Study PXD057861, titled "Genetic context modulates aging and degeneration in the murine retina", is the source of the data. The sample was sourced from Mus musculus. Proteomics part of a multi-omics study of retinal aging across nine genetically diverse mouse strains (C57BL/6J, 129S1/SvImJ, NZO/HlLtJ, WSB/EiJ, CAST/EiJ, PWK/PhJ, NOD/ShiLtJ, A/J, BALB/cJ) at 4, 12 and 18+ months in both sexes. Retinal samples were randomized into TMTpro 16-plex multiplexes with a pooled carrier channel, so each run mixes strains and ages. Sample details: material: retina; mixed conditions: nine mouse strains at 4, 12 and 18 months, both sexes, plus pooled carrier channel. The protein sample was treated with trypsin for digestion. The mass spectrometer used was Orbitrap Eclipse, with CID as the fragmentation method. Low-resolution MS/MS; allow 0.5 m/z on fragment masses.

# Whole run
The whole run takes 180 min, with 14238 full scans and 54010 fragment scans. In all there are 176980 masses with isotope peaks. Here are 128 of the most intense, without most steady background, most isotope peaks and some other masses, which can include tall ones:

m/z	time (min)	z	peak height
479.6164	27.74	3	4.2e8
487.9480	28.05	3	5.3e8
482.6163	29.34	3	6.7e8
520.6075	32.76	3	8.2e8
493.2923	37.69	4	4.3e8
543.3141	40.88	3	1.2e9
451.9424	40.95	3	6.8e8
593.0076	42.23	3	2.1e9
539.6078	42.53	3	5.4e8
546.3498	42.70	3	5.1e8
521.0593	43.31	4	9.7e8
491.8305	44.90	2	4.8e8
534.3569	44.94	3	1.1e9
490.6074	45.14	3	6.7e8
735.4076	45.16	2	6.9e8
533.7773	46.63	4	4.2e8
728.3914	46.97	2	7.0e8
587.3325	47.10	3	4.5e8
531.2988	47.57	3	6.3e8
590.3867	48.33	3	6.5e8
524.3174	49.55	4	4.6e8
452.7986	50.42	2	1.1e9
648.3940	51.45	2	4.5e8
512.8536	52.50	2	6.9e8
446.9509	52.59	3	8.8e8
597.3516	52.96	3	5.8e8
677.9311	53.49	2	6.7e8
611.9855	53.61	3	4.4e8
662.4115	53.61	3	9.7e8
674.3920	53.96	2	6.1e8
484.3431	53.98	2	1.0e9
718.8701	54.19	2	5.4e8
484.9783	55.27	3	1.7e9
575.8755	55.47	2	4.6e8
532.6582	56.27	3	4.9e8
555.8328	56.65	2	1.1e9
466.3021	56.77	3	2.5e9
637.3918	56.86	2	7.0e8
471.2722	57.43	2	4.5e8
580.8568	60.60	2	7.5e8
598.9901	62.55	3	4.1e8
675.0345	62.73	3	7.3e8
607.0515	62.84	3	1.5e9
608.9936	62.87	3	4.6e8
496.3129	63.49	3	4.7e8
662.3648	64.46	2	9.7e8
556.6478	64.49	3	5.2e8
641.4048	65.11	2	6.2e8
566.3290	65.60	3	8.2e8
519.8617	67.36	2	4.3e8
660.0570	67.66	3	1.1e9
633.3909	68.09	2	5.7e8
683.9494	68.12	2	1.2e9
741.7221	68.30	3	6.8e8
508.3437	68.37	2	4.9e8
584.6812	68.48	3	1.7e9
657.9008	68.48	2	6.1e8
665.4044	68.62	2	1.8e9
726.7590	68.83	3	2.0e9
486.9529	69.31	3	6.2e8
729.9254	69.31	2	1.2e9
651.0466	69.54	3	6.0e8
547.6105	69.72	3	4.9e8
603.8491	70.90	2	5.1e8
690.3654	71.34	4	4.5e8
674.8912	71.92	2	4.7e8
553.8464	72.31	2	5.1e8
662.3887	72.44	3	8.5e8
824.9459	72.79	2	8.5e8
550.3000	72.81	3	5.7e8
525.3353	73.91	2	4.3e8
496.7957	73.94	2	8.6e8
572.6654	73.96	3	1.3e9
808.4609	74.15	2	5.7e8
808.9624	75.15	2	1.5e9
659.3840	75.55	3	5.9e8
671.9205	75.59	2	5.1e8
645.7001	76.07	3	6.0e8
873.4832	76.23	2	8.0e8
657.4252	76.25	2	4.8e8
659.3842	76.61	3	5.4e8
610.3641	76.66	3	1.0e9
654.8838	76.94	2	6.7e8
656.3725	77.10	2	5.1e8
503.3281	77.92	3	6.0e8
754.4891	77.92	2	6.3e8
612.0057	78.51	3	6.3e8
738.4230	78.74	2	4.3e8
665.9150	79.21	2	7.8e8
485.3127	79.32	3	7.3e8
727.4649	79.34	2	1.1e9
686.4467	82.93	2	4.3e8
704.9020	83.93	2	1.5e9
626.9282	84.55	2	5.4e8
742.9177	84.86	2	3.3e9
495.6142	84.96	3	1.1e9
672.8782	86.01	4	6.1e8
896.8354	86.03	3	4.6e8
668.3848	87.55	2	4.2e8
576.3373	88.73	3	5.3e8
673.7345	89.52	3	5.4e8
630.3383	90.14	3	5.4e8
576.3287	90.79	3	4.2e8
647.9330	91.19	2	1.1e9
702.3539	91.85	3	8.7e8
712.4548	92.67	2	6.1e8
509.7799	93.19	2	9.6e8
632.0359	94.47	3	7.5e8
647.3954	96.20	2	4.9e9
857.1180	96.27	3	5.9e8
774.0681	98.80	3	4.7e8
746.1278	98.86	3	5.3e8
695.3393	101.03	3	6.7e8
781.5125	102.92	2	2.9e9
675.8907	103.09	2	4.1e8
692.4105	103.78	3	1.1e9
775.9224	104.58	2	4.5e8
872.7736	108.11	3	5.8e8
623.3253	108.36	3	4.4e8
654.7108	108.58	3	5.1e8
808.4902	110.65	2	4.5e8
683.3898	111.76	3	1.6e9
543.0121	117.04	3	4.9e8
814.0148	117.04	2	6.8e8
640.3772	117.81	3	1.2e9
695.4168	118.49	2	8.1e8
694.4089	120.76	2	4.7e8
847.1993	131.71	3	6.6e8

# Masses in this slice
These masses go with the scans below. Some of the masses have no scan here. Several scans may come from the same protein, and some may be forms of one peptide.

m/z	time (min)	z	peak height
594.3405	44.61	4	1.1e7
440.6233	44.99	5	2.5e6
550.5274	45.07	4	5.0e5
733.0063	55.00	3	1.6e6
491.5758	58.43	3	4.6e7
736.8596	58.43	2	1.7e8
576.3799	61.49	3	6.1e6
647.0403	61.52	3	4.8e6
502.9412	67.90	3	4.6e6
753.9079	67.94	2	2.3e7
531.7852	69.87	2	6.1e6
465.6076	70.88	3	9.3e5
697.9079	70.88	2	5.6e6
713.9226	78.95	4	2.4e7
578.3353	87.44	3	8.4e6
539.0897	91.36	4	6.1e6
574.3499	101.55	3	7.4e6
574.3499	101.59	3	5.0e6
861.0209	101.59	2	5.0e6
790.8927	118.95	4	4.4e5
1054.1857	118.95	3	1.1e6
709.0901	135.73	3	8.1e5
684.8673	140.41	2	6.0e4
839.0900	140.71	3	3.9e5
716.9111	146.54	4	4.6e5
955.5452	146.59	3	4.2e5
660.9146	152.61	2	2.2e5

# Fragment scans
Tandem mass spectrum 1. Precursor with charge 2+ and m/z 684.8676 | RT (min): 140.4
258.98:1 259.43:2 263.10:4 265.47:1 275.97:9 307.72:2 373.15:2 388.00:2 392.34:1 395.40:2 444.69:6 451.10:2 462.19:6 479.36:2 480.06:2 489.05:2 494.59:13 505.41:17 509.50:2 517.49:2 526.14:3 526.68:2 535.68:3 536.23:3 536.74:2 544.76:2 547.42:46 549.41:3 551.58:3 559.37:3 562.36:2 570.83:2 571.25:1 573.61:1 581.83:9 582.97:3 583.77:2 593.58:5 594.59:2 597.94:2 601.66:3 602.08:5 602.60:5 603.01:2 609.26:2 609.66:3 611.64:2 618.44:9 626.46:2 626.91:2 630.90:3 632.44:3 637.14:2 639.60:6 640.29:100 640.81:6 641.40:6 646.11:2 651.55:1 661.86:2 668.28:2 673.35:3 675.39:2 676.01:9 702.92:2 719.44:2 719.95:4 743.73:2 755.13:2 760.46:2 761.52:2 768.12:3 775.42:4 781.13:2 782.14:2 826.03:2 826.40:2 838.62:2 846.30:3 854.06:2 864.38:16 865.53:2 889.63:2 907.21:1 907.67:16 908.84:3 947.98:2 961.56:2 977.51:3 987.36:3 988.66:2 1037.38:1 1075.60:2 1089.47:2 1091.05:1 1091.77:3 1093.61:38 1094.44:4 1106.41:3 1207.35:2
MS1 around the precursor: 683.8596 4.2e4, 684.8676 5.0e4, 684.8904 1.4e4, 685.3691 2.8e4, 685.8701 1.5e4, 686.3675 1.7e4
Fragment matches: y2 +WA = 275.97, y3 +W = 462.19, y7 = 864.38, y8 +I = 977.51, b2 +(tmtpro)-SI = 505.41, b4 +PA = 673.35, b5 +S = 760.46, b6 +F = 907.67, b7 +W = 1093.61, y7-H2O = 846.30, precursor-H2O^2+ = 676.01, y7 M+1 = 865.53, b6 M+1 = 908.84, b7 M+1 = 1094.44
Candidates:
* (tmtpro)-SIPASFWWA (confidence 99%)

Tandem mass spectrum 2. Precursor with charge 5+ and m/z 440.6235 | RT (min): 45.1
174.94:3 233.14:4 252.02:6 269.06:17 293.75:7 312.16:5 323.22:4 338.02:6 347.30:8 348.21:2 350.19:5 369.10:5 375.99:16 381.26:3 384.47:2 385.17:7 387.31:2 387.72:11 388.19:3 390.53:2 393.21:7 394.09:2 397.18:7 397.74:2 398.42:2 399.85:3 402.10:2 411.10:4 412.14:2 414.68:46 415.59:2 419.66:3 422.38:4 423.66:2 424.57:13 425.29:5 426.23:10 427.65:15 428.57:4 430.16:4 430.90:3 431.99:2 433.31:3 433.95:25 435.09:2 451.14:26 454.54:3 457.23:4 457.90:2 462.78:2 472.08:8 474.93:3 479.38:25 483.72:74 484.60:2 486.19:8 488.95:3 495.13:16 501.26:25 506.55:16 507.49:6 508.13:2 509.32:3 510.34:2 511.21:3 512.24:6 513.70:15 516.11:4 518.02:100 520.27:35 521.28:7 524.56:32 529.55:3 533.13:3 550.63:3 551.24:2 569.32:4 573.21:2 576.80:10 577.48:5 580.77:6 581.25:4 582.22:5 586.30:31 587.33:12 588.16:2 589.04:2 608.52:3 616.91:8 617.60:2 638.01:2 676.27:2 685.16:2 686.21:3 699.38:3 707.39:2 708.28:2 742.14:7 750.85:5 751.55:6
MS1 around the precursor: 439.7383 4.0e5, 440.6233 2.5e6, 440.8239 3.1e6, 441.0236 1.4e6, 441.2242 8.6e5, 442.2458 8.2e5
Fragment matches: y2 +HR = 312.16, y3 +N = 426.23, y4 +C(cam) = 586.30, y5 +I = 699.38, y7^2+ +NS = 451.14, y8^2+ +F = 524.56, y9^3+ +L = 387.72, b6^2+ = 520.27, b7^2+ +L = 576.80, b9^3+ +FN = 472.08, b10^3+ +S = 501.26, y4 M+1 = 587.33
Candidates:
* (tmtpro)-MHESLHLFNSIC(cam)NHR (confidence 99%)

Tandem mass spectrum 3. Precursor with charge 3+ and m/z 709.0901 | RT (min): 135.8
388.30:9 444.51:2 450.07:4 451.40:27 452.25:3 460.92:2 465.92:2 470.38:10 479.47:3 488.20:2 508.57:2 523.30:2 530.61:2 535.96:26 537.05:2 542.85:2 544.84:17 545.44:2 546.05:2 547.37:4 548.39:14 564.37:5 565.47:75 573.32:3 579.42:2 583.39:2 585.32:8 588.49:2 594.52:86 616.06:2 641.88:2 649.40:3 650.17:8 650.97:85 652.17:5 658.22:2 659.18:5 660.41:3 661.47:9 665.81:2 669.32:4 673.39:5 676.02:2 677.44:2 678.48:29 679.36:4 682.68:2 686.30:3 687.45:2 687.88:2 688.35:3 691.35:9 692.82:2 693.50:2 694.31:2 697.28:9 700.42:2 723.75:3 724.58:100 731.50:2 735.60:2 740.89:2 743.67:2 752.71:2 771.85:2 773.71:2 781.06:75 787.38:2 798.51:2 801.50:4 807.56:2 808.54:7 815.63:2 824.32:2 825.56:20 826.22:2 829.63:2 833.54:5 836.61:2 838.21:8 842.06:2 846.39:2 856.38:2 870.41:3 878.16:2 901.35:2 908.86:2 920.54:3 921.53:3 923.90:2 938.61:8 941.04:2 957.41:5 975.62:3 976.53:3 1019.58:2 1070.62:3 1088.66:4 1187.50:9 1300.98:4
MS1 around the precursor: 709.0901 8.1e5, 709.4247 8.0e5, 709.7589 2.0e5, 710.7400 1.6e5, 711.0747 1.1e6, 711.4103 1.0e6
Fragment matches: y1 +K(tmtpro) = 451.40, y2 +N = 565.47, y3 +L = 678.48, y4 +F = 825.56, y5 +L = 938.61, b6 = 975.62, b7 +I = 1088.66, b7^2+ = 544.84, b8^2+ +V = 594.52, b9^2+ +L = 650.97, b10^2+ +F = 724.58, b11^2+ +L = 781.06, y2-H2O = 547.37, y2-NH3 = 548.39, y4-H2O = 807.56, y4-NH3 = 808.54, b7-H2O = 1070.62, b7-H2O^2+ = 535.96, y1 M+1 = 452.25, y3 M+1 = 679.36
Candidates:
* (tmtpro)-YFATTSIVLFLNK(tmtpro) (confidence 99%)

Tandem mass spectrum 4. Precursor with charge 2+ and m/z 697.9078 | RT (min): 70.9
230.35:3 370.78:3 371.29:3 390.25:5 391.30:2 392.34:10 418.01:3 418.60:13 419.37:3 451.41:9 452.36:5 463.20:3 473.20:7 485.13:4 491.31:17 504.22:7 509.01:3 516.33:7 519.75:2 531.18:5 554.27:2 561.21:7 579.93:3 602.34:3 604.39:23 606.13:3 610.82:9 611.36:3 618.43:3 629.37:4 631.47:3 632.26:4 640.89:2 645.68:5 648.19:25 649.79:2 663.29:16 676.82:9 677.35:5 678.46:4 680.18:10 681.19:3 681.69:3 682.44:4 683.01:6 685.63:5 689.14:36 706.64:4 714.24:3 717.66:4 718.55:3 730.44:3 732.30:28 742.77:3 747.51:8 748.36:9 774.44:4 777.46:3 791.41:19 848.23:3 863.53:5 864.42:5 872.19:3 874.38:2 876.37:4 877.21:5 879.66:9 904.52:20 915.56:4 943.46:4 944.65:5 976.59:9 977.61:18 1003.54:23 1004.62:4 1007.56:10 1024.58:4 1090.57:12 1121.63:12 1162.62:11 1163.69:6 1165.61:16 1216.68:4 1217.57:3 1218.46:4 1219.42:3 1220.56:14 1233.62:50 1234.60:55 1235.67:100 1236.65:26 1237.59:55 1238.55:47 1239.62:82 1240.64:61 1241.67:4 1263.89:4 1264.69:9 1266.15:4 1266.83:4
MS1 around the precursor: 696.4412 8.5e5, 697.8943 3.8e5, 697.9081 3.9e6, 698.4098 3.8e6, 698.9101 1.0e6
Fragment matches: y4 = 516.33, y5 +F = 663.29, y6 +Q = 791.41, y7 +L = 904.52, y8 +V = 1003.54, b1 +(tmtpro)-S = 392.34, b2 +V = 491.31, b3 +L = 604.39, b4 +Q = 732.30, b6 +FQ = 1007.56, b7 +N = 1121.63, b8 +V = 1220.56, y6-NH3 = 774.44, b2-H2O = 473.20, a2 = 463.20, precursor-H2O^2+ = 689.14, y8 M+1 = 1004.62
Candidates:
* (tmtpro)-SVLQFQNVR (confidence 99%)

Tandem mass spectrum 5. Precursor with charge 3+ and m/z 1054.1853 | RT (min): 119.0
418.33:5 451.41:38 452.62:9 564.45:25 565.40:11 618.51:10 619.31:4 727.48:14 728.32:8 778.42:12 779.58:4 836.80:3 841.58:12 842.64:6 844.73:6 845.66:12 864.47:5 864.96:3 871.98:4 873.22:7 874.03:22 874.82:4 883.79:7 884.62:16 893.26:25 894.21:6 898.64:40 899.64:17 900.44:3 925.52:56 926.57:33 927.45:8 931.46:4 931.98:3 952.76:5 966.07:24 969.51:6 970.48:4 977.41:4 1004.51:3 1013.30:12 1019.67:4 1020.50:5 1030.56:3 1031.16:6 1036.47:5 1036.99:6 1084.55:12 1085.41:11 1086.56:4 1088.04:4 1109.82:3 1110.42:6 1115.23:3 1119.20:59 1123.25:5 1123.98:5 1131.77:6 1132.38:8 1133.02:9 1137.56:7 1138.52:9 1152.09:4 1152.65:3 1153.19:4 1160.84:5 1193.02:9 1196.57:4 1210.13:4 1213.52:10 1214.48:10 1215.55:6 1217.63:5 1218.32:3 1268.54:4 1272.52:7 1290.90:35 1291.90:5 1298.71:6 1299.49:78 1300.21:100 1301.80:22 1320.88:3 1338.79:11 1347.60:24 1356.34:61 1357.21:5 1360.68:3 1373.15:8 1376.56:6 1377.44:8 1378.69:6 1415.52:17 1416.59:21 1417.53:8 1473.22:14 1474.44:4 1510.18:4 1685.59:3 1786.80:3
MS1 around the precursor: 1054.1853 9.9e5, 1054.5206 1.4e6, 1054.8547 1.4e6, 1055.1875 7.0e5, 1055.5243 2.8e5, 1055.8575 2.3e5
Fragment matches: y1 +K(tmtpro) = 451.41, y2 +I = 564.45, y3 +Y = 727.48, y4 +N = 841.58, y5 +G = 898.64, y6 +A = 969.51, y7 +D = 1084.55, y8 +E = 1213.52, y9 +Y = 1376.56, b1 +(tmtpro)-L = 418.33, b3 +SI = 618.51, b4 +C(cam) = 778.42, b5 +F = 925.52, b7 +PD = 1137.56, b9 +YD = 1415.52, b13^2+ = 893.26, b19^2+ = 1217.63, b20^2+ +Y = 1299.49, y2 M+1 = 565.40, y3 M+1 = 728.32, b4 M+1 = 779.58, y5 M+1 = 899.64, b5 M+1 = 926.57, y6 M+1 = 970.48, y8 M+1 = 1214.48
Candidates:
* (tmtpro)-LSIC(cam)FPDYDGPNTYEDAGNYIK(tmtpro) (confidence 99%)

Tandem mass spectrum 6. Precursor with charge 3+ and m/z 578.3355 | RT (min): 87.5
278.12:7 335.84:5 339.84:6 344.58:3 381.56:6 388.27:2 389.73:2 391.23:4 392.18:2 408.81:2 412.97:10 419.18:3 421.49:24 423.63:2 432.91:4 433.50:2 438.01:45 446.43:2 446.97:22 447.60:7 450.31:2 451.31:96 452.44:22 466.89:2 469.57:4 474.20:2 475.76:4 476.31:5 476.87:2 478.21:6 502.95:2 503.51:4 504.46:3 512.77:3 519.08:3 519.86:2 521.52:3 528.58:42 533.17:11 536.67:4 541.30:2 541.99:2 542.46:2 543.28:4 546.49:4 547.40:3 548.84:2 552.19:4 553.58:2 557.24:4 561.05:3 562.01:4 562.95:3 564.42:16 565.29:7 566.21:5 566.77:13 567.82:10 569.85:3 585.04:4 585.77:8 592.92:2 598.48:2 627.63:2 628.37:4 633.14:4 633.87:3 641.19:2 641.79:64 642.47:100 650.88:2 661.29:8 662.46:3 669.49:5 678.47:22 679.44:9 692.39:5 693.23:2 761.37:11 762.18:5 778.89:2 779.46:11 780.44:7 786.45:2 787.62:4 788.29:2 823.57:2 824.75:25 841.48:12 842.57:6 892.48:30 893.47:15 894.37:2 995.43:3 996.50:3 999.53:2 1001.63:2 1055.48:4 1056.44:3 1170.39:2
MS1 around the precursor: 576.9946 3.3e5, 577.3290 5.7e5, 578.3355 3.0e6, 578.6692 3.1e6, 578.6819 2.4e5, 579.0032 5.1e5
Fragment matches: y1 +K(tmtpro) = 451.31, y2 +L = 564.42, y3 +N = 678.47, y4 +Y = 841.48, y4^2+ = 421.49, b1 +(tmtpro)-N = 419.18, b3 +IC(cam) = 692.39, b4 +S = 779.46, b5 +I = 892.48, b5^2+ = 446.97, b6 +Y = 1055.48, b6^2+ = 528.58, b8^2+ +NL = 641.79, y4-NH3^2+ = 412.97, b4-H2O = 761.37, b5-H2O^2+ = 438.01, a1 = 391.23, y1 M+1 = 452.44, y2 M+1 = 565.29, y3 M+1 = 679.44, b3 M+1 = 693.23, b4-H2O M+1 = 762.18, y4 M+1 = 842.57, b5 M+1 = 893.47, b6 M+1 = 1056.44
Candidates:
* (tmtpro)-NIC(cam)SIYNLK(tmtpro) (confidence 99%)

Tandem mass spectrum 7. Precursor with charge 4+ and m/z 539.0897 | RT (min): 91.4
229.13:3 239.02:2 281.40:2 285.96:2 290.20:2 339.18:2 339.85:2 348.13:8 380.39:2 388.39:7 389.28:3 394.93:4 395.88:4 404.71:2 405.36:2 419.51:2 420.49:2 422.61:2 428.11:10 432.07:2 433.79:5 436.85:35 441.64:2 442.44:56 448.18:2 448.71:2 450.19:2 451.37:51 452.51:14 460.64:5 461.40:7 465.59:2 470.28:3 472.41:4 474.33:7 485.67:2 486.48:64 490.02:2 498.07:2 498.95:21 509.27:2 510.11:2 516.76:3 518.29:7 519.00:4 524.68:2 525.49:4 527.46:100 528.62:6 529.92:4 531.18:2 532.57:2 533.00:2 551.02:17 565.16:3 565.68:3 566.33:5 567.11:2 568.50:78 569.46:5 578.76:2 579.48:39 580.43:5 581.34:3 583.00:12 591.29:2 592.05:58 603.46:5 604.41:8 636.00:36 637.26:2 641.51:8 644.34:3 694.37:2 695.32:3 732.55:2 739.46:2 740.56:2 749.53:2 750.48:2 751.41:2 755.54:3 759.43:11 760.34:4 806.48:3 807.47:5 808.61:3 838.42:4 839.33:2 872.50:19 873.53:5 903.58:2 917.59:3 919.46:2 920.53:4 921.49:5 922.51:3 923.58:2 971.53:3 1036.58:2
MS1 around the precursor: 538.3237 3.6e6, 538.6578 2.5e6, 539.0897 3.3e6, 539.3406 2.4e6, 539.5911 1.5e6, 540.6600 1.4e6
Fragment matches: y1 +K(tmtpro) = 451.37, y2^2+ +K(tmtpro) = 442.44, y3^2+ +I = 498.95, y4^2+ +G = 527.46, y5^2+ +E = 592.05, y6^2+ +V = 641.51, y8^2+ +DI = 755.54, b2 +(tmtpro)-EP = 531.18, b3 +I = 644.34, b4 +D = 759.43, b5 +I = 872.50, b5^2+ = 436.85, b6 +V = 971.53, b6^2+ = 486.48, b7^2+ +E = 551.02, b8^2+ +G = 579.48, b9^2+ +I = 636.00, y5-H2O^2+ = 583.00, y6^3+ or b5-H2O^2+ = 428.11, y1 M+1 = 452.51, b4 M+1 = 760.34, b5 M+1 = 873.53
Candidates:
* (tmtpro)-EPIDIVEGIK(tmtpro)K(tmtpro) (confidence 99%)

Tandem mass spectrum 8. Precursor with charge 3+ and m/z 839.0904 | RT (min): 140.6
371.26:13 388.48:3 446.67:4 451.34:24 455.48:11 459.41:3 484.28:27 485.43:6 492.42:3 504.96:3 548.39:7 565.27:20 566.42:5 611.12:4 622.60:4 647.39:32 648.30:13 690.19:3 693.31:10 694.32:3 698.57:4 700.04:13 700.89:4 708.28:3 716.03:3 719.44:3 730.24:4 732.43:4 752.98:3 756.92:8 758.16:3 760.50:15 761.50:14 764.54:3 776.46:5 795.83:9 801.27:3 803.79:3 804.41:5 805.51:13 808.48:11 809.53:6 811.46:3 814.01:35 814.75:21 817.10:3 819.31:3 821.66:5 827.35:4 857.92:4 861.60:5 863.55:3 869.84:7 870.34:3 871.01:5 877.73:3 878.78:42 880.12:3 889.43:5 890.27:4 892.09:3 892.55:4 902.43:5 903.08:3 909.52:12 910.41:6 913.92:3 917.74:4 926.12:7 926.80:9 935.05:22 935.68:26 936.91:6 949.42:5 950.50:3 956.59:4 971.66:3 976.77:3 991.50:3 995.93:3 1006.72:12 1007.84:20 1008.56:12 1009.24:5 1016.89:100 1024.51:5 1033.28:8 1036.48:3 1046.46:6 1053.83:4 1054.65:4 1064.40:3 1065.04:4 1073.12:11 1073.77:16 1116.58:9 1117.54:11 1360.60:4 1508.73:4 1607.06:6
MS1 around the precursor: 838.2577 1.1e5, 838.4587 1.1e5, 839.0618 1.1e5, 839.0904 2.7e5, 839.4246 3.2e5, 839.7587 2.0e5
Fragment matches: y1 +K(tmtpro) = 451.34, y2 +N = 565.27, y3 +Q = 693.31, y4 +D = 808.48, y5 +T = 909.52, y5^2+ = 455.48, y6 +V = 1008.56, y10^2+ = 756.92, y11^2+ +N = 814.01, y12^2+ +E = 878.78, y13^2+ +L = 935.05, y14^2+ +Y = 1016.89, y15^2+ +L = 1073.12, b3 +(ac)-AEQ = 371.26, b4 +L = 484.28, b5 +Y = 647.39, b6 +L = 760.50, b7 +E = 889.43, b9 +NI = 1116.58, b11 +DE = 1360.60, y2-NH3 = 548.39, b4 M+1 = 485.43, y2 M+1 = 566.42, b5 M+1 = 648.30, y3 M+1 = 694.32, y4 M+1 = 809.53, y5 M+1 = 910.41
Candidates:
* (ac)-AEQLYLENIDEFVTDQNK(tmtpro) (confidence 99%)

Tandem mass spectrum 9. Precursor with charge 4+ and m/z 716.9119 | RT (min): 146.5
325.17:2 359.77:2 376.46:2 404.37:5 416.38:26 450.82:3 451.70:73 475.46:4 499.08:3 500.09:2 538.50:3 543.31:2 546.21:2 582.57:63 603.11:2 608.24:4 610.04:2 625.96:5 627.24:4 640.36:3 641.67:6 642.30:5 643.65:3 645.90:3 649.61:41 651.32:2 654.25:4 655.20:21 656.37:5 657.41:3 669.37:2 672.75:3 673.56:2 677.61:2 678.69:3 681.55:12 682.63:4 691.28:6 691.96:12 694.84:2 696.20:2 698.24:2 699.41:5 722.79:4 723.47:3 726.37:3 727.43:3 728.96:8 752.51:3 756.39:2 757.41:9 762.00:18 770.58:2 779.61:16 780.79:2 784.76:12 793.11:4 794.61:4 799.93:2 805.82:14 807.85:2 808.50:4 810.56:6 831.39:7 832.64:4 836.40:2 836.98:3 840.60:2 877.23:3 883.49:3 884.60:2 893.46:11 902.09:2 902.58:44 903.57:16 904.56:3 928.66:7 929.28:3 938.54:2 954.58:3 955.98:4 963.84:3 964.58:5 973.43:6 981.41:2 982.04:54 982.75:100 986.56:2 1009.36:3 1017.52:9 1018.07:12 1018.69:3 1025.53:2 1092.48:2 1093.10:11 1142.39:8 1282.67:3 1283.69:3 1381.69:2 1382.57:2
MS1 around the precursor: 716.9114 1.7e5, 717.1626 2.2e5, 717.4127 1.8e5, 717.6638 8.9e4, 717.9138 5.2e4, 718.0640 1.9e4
Fragment matches: y1 +K(tmtpro) = 451.70, y2 +M = 582.57, y3 +V = 681.55, y4 +E = 810.56, y5 +Q = 938.54, y12^2+ = 784.76, y14^2+ +NA = 877.23, y16^2+ +PI = 982.04, y17^2+ +A = 1018.07, b1 +(tmtpro)-V = 404.37, b2 +A = 475.46, b6^2+ = 416.38, b7 +A = 902.58, b11^2+ = 649.61, b13^2+ +FI = 779.61, b16^2+ +GGL = 893.46, a1 = 376.46, y3 M+1 = 682.63, b7 M+1 = 903.57
Candidates:
* (tmtpro)-VAAGDLAPINAFIGGLAAQEVMK(tmtpro) (confidence 99%)

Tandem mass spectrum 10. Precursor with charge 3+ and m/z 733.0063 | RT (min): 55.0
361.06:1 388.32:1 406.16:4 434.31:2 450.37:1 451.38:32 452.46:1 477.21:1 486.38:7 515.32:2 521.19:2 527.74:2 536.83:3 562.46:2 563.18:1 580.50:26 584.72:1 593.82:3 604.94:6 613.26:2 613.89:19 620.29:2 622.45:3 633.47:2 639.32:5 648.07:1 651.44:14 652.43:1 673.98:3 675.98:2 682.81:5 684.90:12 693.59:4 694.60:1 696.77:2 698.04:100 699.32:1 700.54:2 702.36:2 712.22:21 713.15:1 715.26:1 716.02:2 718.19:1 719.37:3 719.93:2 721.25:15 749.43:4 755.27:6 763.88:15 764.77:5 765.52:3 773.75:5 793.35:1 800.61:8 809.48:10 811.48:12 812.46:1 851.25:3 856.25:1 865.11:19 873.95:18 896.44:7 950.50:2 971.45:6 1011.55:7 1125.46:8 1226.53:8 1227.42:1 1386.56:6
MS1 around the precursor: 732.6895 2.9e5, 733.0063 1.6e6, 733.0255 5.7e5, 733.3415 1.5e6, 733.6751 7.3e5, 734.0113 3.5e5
Fragment matches: y1 +K(tmtpro) = 451.38, y2 +E = 580.50, y3 +A = 651.44, y4 +C(cam) = 811.48, y5 +C(cam) = 971.45, y5^2+ = 486.38, y6^2+ +T = 536.83, y7^2+ +N = 593.82, b3 +(tmtpro)-EGE = 620.29, b4 +E = 749.43, b5 +F = 896.44, b6 +D = 1011.55, b7 +N = 1125.46, b8 +T = 1226.53, b8^2+ = 613.89, b9 +C(cam) = 1386.56, b10^2+ +C(cam) = 773.75, b11^2+ +A = 809.48, y2-H2O = 562.46, y9-H2O^2+ = 716.02, b8-H2O^2+ = 604.94, b9-H2O^2+ = 684.90, b12-H2O^2+ = 865.11, y1 M+1 = 452.46, y3 M+1 = 652.43, y4 M+1 = 812.46, b8 M+1 = 1227.42
Candidates:
* (tmtpro)-EGEEFDNTC(cam)C(cam)AEK(tmtpro) (confidence 99%)

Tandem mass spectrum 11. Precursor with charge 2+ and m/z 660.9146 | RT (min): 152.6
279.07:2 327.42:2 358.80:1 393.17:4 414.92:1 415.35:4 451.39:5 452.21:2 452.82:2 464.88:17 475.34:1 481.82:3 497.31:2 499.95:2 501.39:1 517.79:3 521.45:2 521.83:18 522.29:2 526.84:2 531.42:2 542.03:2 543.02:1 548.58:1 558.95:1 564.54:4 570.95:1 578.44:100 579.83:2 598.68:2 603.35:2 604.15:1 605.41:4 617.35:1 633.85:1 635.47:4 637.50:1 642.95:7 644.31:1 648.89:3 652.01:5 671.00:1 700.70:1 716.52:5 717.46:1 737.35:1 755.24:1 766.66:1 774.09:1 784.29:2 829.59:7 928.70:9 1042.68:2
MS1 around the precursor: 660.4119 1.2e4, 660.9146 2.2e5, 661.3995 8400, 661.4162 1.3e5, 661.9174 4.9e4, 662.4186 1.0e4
Fragment matches: y2 +IF = 279.07, y3 +N = 393.17, y5 +LV = 605.41, b3 +(tmtpro)-VQA = 603.35, b4 +I = 716.52, b5 +L = 829.59, b6 +V = 928.70, b7 +N = 1042.68, precursor-H2O^2+ = 652.01, b4 M+1 = 717.46
Candidates:
* (tmtpro)-VQAILVNIF (confidence 85%)

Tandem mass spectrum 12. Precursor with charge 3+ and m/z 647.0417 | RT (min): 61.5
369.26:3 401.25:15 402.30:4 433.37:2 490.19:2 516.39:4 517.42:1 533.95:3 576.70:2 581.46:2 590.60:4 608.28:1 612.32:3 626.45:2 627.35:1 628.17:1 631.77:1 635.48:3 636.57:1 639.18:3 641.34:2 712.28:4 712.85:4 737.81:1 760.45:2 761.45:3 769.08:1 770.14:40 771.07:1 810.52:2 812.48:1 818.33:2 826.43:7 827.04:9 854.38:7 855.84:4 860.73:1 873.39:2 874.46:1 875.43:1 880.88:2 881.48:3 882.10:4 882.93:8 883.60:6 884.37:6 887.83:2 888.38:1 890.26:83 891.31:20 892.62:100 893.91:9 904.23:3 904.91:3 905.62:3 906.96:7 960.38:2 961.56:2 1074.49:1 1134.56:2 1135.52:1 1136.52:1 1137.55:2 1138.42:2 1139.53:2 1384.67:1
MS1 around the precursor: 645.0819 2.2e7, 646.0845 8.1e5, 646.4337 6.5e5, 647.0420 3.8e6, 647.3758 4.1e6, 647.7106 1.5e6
Fragment matches: y3 +LIR = 401.25, y4 +D = 516.39, y6 +DE = 760.45, b1^2+ +(tmtpro)-K(tmtpro) = 369.26, b2^2+ +Q = 433.37, b4^2+ +NS = 533.95, b5^2+ +L = 590.60, b8^2+ +DED = 770.14, b9^2+ +L = 826.43, b10^2+ +I = 882.93, y3 M+1 = 402.30, y4 M+1 = 517.42
Candidates:
* (tmtpro)-K(tmtpro)QNSLDEDLIR (confidence 99%)

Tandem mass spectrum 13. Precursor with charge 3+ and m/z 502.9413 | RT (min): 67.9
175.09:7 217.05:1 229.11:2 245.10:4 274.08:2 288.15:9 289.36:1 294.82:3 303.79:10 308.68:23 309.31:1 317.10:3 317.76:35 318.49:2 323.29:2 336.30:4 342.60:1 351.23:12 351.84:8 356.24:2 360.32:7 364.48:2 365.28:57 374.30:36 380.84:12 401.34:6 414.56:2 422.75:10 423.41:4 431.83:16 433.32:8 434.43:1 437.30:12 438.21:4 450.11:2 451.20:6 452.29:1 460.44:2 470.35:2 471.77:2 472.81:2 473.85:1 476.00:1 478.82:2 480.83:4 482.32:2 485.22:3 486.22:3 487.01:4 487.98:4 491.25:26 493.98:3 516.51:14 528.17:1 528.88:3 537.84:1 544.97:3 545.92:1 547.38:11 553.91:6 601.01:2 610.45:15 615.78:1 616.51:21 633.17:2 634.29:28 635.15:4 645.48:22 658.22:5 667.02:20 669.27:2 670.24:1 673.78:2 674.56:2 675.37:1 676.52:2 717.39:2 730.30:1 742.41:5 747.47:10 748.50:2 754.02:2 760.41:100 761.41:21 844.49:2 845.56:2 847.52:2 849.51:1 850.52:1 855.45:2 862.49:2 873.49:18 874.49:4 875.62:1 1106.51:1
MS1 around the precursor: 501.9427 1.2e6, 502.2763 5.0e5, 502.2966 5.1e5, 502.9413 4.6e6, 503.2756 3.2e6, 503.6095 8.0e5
Compared with scan 12, the neutral mass is about 432.30 Da lighter. Recurring here: scan 12's y3, y4 and y6. Shifted by that mass, divided by the ion's charge: scan 12's b4^2+ to 317.76 (b3^2+ here), b5^2+ to 374.30 (b4^2+ here), b8^2+ to 553.91 (b7^2+ here), b9^2+ to 610.45 (b8^2+ here), b10^2+ to 667.02 (b9^2+ here).
Fragment matches: y1 +R = 175.09, y2 +I = 288.15, y3 +L = 401.34, y4 +D = 516.51, y5 +E = 645.48, y5^2+ = 323.29, y6 +D = 760.41, y6^2+ = 380.84, y7 +L = 873.49, y7^2+ = 437.30, y8^2+ +S = 480.83, b1 +(tmtpro)-Q = 433.32, b2 +N = 547.38, b3 +S = 634.29, b3^2+ = 317.76, b4 +L = 747.47, b4^2+ = 374.30, b5^2+ +D = 431.83, b7^2+ +ED = 553.91, b8^2+ +L = 610.45, b9^2+ +I = 667.02, y6-H2O = 742.41, y8-H2O^2+ = 471.77, y9-H2O^2+ = 528.88, b5-H2O^2+ = 422.75, b7-H2O^2+ = 544.97, b1 M+1 = 434.43, b3 M+1 = 635.15, b4 M+1 = 748.50, y6 M+1 = 761.41, y7 M+1 = 874.49
Candidates:
* (tmtpro)-QNSLDEDLIR (confidence 99%)

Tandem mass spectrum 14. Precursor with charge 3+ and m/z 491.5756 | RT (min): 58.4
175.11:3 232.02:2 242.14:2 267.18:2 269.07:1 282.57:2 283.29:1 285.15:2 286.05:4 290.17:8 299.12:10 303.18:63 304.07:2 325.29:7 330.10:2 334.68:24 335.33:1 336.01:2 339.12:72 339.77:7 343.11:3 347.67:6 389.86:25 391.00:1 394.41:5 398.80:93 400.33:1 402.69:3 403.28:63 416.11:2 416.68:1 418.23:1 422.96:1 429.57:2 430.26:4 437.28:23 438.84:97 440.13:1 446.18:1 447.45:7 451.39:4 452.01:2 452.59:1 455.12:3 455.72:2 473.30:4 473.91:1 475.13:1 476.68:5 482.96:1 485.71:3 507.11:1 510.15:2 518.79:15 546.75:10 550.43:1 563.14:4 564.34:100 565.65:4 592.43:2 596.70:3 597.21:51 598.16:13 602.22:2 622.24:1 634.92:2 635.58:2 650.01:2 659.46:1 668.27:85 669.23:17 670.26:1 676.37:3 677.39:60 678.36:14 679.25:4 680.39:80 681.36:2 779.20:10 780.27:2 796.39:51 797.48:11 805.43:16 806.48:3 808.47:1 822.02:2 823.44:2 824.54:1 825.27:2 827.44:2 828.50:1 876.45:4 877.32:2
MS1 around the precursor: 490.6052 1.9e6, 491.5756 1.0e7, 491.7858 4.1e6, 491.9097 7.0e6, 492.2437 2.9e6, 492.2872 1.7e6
Fragment matches: y1 +R = 175.11, y2 +D = 290.17, y3 +F = 437.28, y4 +C(cam) = 597.21, y4^2+ = 299.12, y5 +A = 668.27, y5^2+ = 334.68, y6 +Q = 796.39, y6^2+ = 398.80, b3 +(tmtpro)-DSG = 564.34, b4 +I = 677.39, b5 +Q = 805.43, b5^2+ = 403.28, b6 +A = 876.45, b6^2+ = 438.84, b8^2+ +C(cam)F = 592.43, b9^2+ +D = 650.01, y6-H2O^2+ = 389.86, y4 M+1 = 598.16, y5 M+1 = 669.23, b4 M+1 = 678.36, y6 M+1 = 797.48, b5 M+1 = 806.48, b6 M+1 = 877.32
Candidates:
* (tmtpro)-DSGIQAC(cam)FDR (confidence 99%)

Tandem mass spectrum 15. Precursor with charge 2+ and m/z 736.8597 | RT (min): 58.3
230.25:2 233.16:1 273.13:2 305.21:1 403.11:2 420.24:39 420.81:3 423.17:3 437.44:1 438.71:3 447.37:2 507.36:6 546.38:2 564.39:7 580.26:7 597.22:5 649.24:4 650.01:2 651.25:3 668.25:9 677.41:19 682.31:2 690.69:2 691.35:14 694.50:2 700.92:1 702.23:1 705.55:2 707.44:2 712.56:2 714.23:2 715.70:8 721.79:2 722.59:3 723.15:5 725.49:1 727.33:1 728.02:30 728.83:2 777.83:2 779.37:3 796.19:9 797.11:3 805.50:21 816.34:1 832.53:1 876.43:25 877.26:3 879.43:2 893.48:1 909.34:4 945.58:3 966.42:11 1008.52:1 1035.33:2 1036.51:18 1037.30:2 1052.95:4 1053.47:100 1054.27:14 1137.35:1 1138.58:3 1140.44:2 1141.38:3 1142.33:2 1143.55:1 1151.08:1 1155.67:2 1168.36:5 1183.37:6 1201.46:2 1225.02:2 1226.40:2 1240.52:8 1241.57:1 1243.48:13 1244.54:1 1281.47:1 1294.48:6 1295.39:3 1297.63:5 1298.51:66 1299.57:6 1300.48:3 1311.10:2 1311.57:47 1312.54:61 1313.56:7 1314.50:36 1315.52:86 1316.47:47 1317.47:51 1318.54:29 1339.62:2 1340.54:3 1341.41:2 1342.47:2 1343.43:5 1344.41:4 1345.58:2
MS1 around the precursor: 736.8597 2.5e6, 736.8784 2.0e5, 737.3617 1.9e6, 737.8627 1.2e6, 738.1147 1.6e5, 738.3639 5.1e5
The same neutral mass as scan 14, at another charge and at about the same time. Shared peaks include that scan's b3, b4, b5, b6, y4, y5 and y6.
Fragment matches: y4 = 597.22, y5 +A = 668.25, y6 +Q = 796.19, y7 +I = 909.34, y8 +G = 966.42, y9 +S = 1053.47, b1 +(tmtpro)-D = 420.24, b2 +S = 507.36, b3 +G = 564.39, b4 +I = 677.41, b5 +Q = 805.50, b6 +A = 876.43, b7 +C(cam) = 1036.51, b9 +FD = 1298.51, y4-NH3 = 580.26, y5-NH3 = 651.25, y6-NH3 = 779.37, precursor-H2O^2+ = 728.02, y6 M+1 = 797.11, b6 M+1 = 877.26, b9 M+1 = 1299.57
Candidates:
* (tmtpro)-DSGIQAC(cam)FDR (confidence 99%)

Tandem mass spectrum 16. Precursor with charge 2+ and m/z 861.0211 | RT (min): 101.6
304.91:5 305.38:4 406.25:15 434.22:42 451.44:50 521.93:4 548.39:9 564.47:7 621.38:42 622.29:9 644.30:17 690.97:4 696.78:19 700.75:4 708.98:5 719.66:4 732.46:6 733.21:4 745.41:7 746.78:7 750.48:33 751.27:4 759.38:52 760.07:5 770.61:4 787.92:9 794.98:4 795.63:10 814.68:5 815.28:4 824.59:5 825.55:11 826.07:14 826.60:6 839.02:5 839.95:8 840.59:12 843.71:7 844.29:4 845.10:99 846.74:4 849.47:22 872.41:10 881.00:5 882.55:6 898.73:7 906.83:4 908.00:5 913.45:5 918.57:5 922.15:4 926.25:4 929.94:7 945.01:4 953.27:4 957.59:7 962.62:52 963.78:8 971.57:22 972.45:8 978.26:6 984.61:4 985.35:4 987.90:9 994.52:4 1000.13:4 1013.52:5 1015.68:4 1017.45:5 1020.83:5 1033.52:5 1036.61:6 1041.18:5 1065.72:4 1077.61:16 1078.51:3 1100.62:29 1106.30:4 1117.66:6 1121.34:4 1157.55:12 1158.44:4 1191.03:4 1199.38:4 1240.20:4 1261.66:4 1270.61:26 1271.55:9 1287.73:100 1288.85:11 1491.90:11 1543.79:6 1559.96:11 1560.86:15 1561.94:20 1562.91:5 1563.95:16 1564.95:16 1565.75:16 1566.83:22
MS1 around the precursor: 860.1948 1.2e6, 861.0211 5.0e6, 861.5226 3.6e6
Against scan 7, this peptide measures about 432.30 Da lighter. The peaks in common include that scan's b3, b4, b5, b6 and y1.
Fragment matches: y1 +K(tmtpro) = 451.44, y2 +I = 564.47, y3 +G = 621.38, y4 +E = 750.48, y5 +V = 849.47, y6 +I = 962.62, y7 +D = 1077.61, y9 +PI = 1287.73, b1 +(tmtpro)-E = 434.22, b3 +PI = 644.30, b4 +D = 759.38, b5 +I = 872.41, b6 +V = 971.57, b7 +E = 1100.62, b8 +G = 1157.55, b9 +I = 1270.61, y4-H2O = 732.46, a1 = 406.25, y3 M+1 = 622.29, y6 M+1 = 963.78, b6 M+1 = 972.45, y7 M+1 = 1078.51, b8 M+1 = 1158.44, b9 M+1 = 1271.55, y9 M+1 = 1288.85
Candidates:
* (tmtpro)-EPIDIVEGIK(tmtpro) (confidence 99%)

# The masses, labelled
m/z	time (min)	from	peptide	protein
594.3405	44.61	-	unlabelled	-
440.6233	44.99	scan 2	(tmtpro)-MHESLHLFNSIC(cam)NHR	Gnat1
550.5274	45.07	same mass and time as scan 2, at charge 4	(tmtpro)-MHESLHLFNSIC(cam)NHR	Gnat1
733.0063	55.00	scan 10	(tmtpro)-EGEEFDNTC(cam)C(cam)AEK(tmtpro)	Kcnb1
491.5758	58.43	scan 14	(tmtpro)-DSGIQAC(cam)FDR	Gnat1
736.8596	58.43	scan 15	(tmtpro)-DSGIQAC(cam)FDR	Gnat1
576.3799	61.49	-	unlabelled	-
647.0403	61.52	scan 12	(tmtpro)-K(tmtpro)QNSLDEDLIR	Uba1
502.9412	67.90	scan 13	(tmtpro)-QNSLDEDLIR	Uba1
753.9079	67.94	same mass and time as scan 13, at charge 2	(tmtpro)-QNSLDEDLIR	Uba1
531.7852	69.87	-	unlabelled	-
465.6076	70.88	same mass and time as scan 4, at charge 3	(tmtpro)-SVLQFQNVR	Kcnb1 (or a close relative)
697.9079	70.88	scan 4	(tmtpro)-SVLQFQNVR	Kcnb1 (or a close relative)
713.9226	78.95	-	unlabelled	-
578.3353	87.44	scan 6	(tmtpro)-NIC(cam)SIYNLK(tmtpro)	Gnb1 (or a close relative)
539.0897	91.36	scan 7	(tmtpro)-EPIDIVEGIK(tmtpro)K(tmtpro)	Sucla2
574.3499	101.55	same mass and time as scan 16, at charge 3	(tmtpro)-EPIDIVEGIK(tmtpro)	Sucla2
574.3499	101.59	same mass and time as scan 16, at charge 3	(tmtpro)-EPIDIVEGIK(tmtpro)	Sucla2
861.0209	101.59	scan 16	(tmtpro)-EPIDIVEGIK(tmtpro)	Sucla2
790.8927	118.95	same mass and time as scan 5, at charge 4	(tmtpro)-LSIC(cam)FPDYDGPNTYEDAGNYIK(tmtpro)	Gnat1
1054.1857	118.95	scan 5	(tmtpro)-LSIC(cam)FPDYDGPNTYEDAGNYIK(tmtpro)	Gnat1
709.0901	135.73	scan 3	(tmtpro)-YFATTSIVLFLNK(tmtpro)	Gnat1 (or a close relative)
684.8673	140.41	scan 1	(tmtpro)-SIPASFWWA	Kcnb1 (or a close relative)
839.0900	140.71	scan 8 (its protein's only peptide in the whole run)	(ac)-AEQLYLENIDEFVTDQNK(tmtpro)	Pold3 (rests on one peptide)
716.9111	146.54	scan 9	(tmtpro)-VAAGDLAPINAFIGGLAAQEVMK(tmtpro)	Uba1
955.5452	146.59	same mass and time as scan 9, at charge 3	(tmtpro)-VAAGDLAPINAFIGGLAAQEVMK(tmtpro)	Uba1
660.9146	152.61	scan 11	(tmtpro)-VQAILVNIF	Sucla2

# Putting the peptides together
- Scans 1, 4 and 10: 3 peptides of Potassium voltage-gated channel subfamily B member 1 (Kcnb1, Q03717). These scans cover residues 159-171, 285-293 and 363-371 of its 857 residues. 2 of the peptides could also come from a close relative.
- Scans 2, 3, 5, 14 and 15: 4 peptides of Guanine nucleotide-binding protein G(t) subunit alpha-1 (Gnat1, P20612). These scans cover residues 129-138, 239-266 and 279-300 of its 350 residues. 1 of the peptides could also come from a close relative.
- Scans 7, 11 and 16: 3 peptides of Succinate--CoA ligase [ADP-forming] subunit beta, mitochondrial (Sucla2, Q9Z2I9). These scans cover residues 206-216 and 370-378 of its 463 residues.
- Scans 9, 12 and 13: 3 peptides of Ubiquitin-like modifier-activating enzyme 1 (Uba1, Q02053). These scans cover residues 374-384 and 389-411 of its 1058 residues.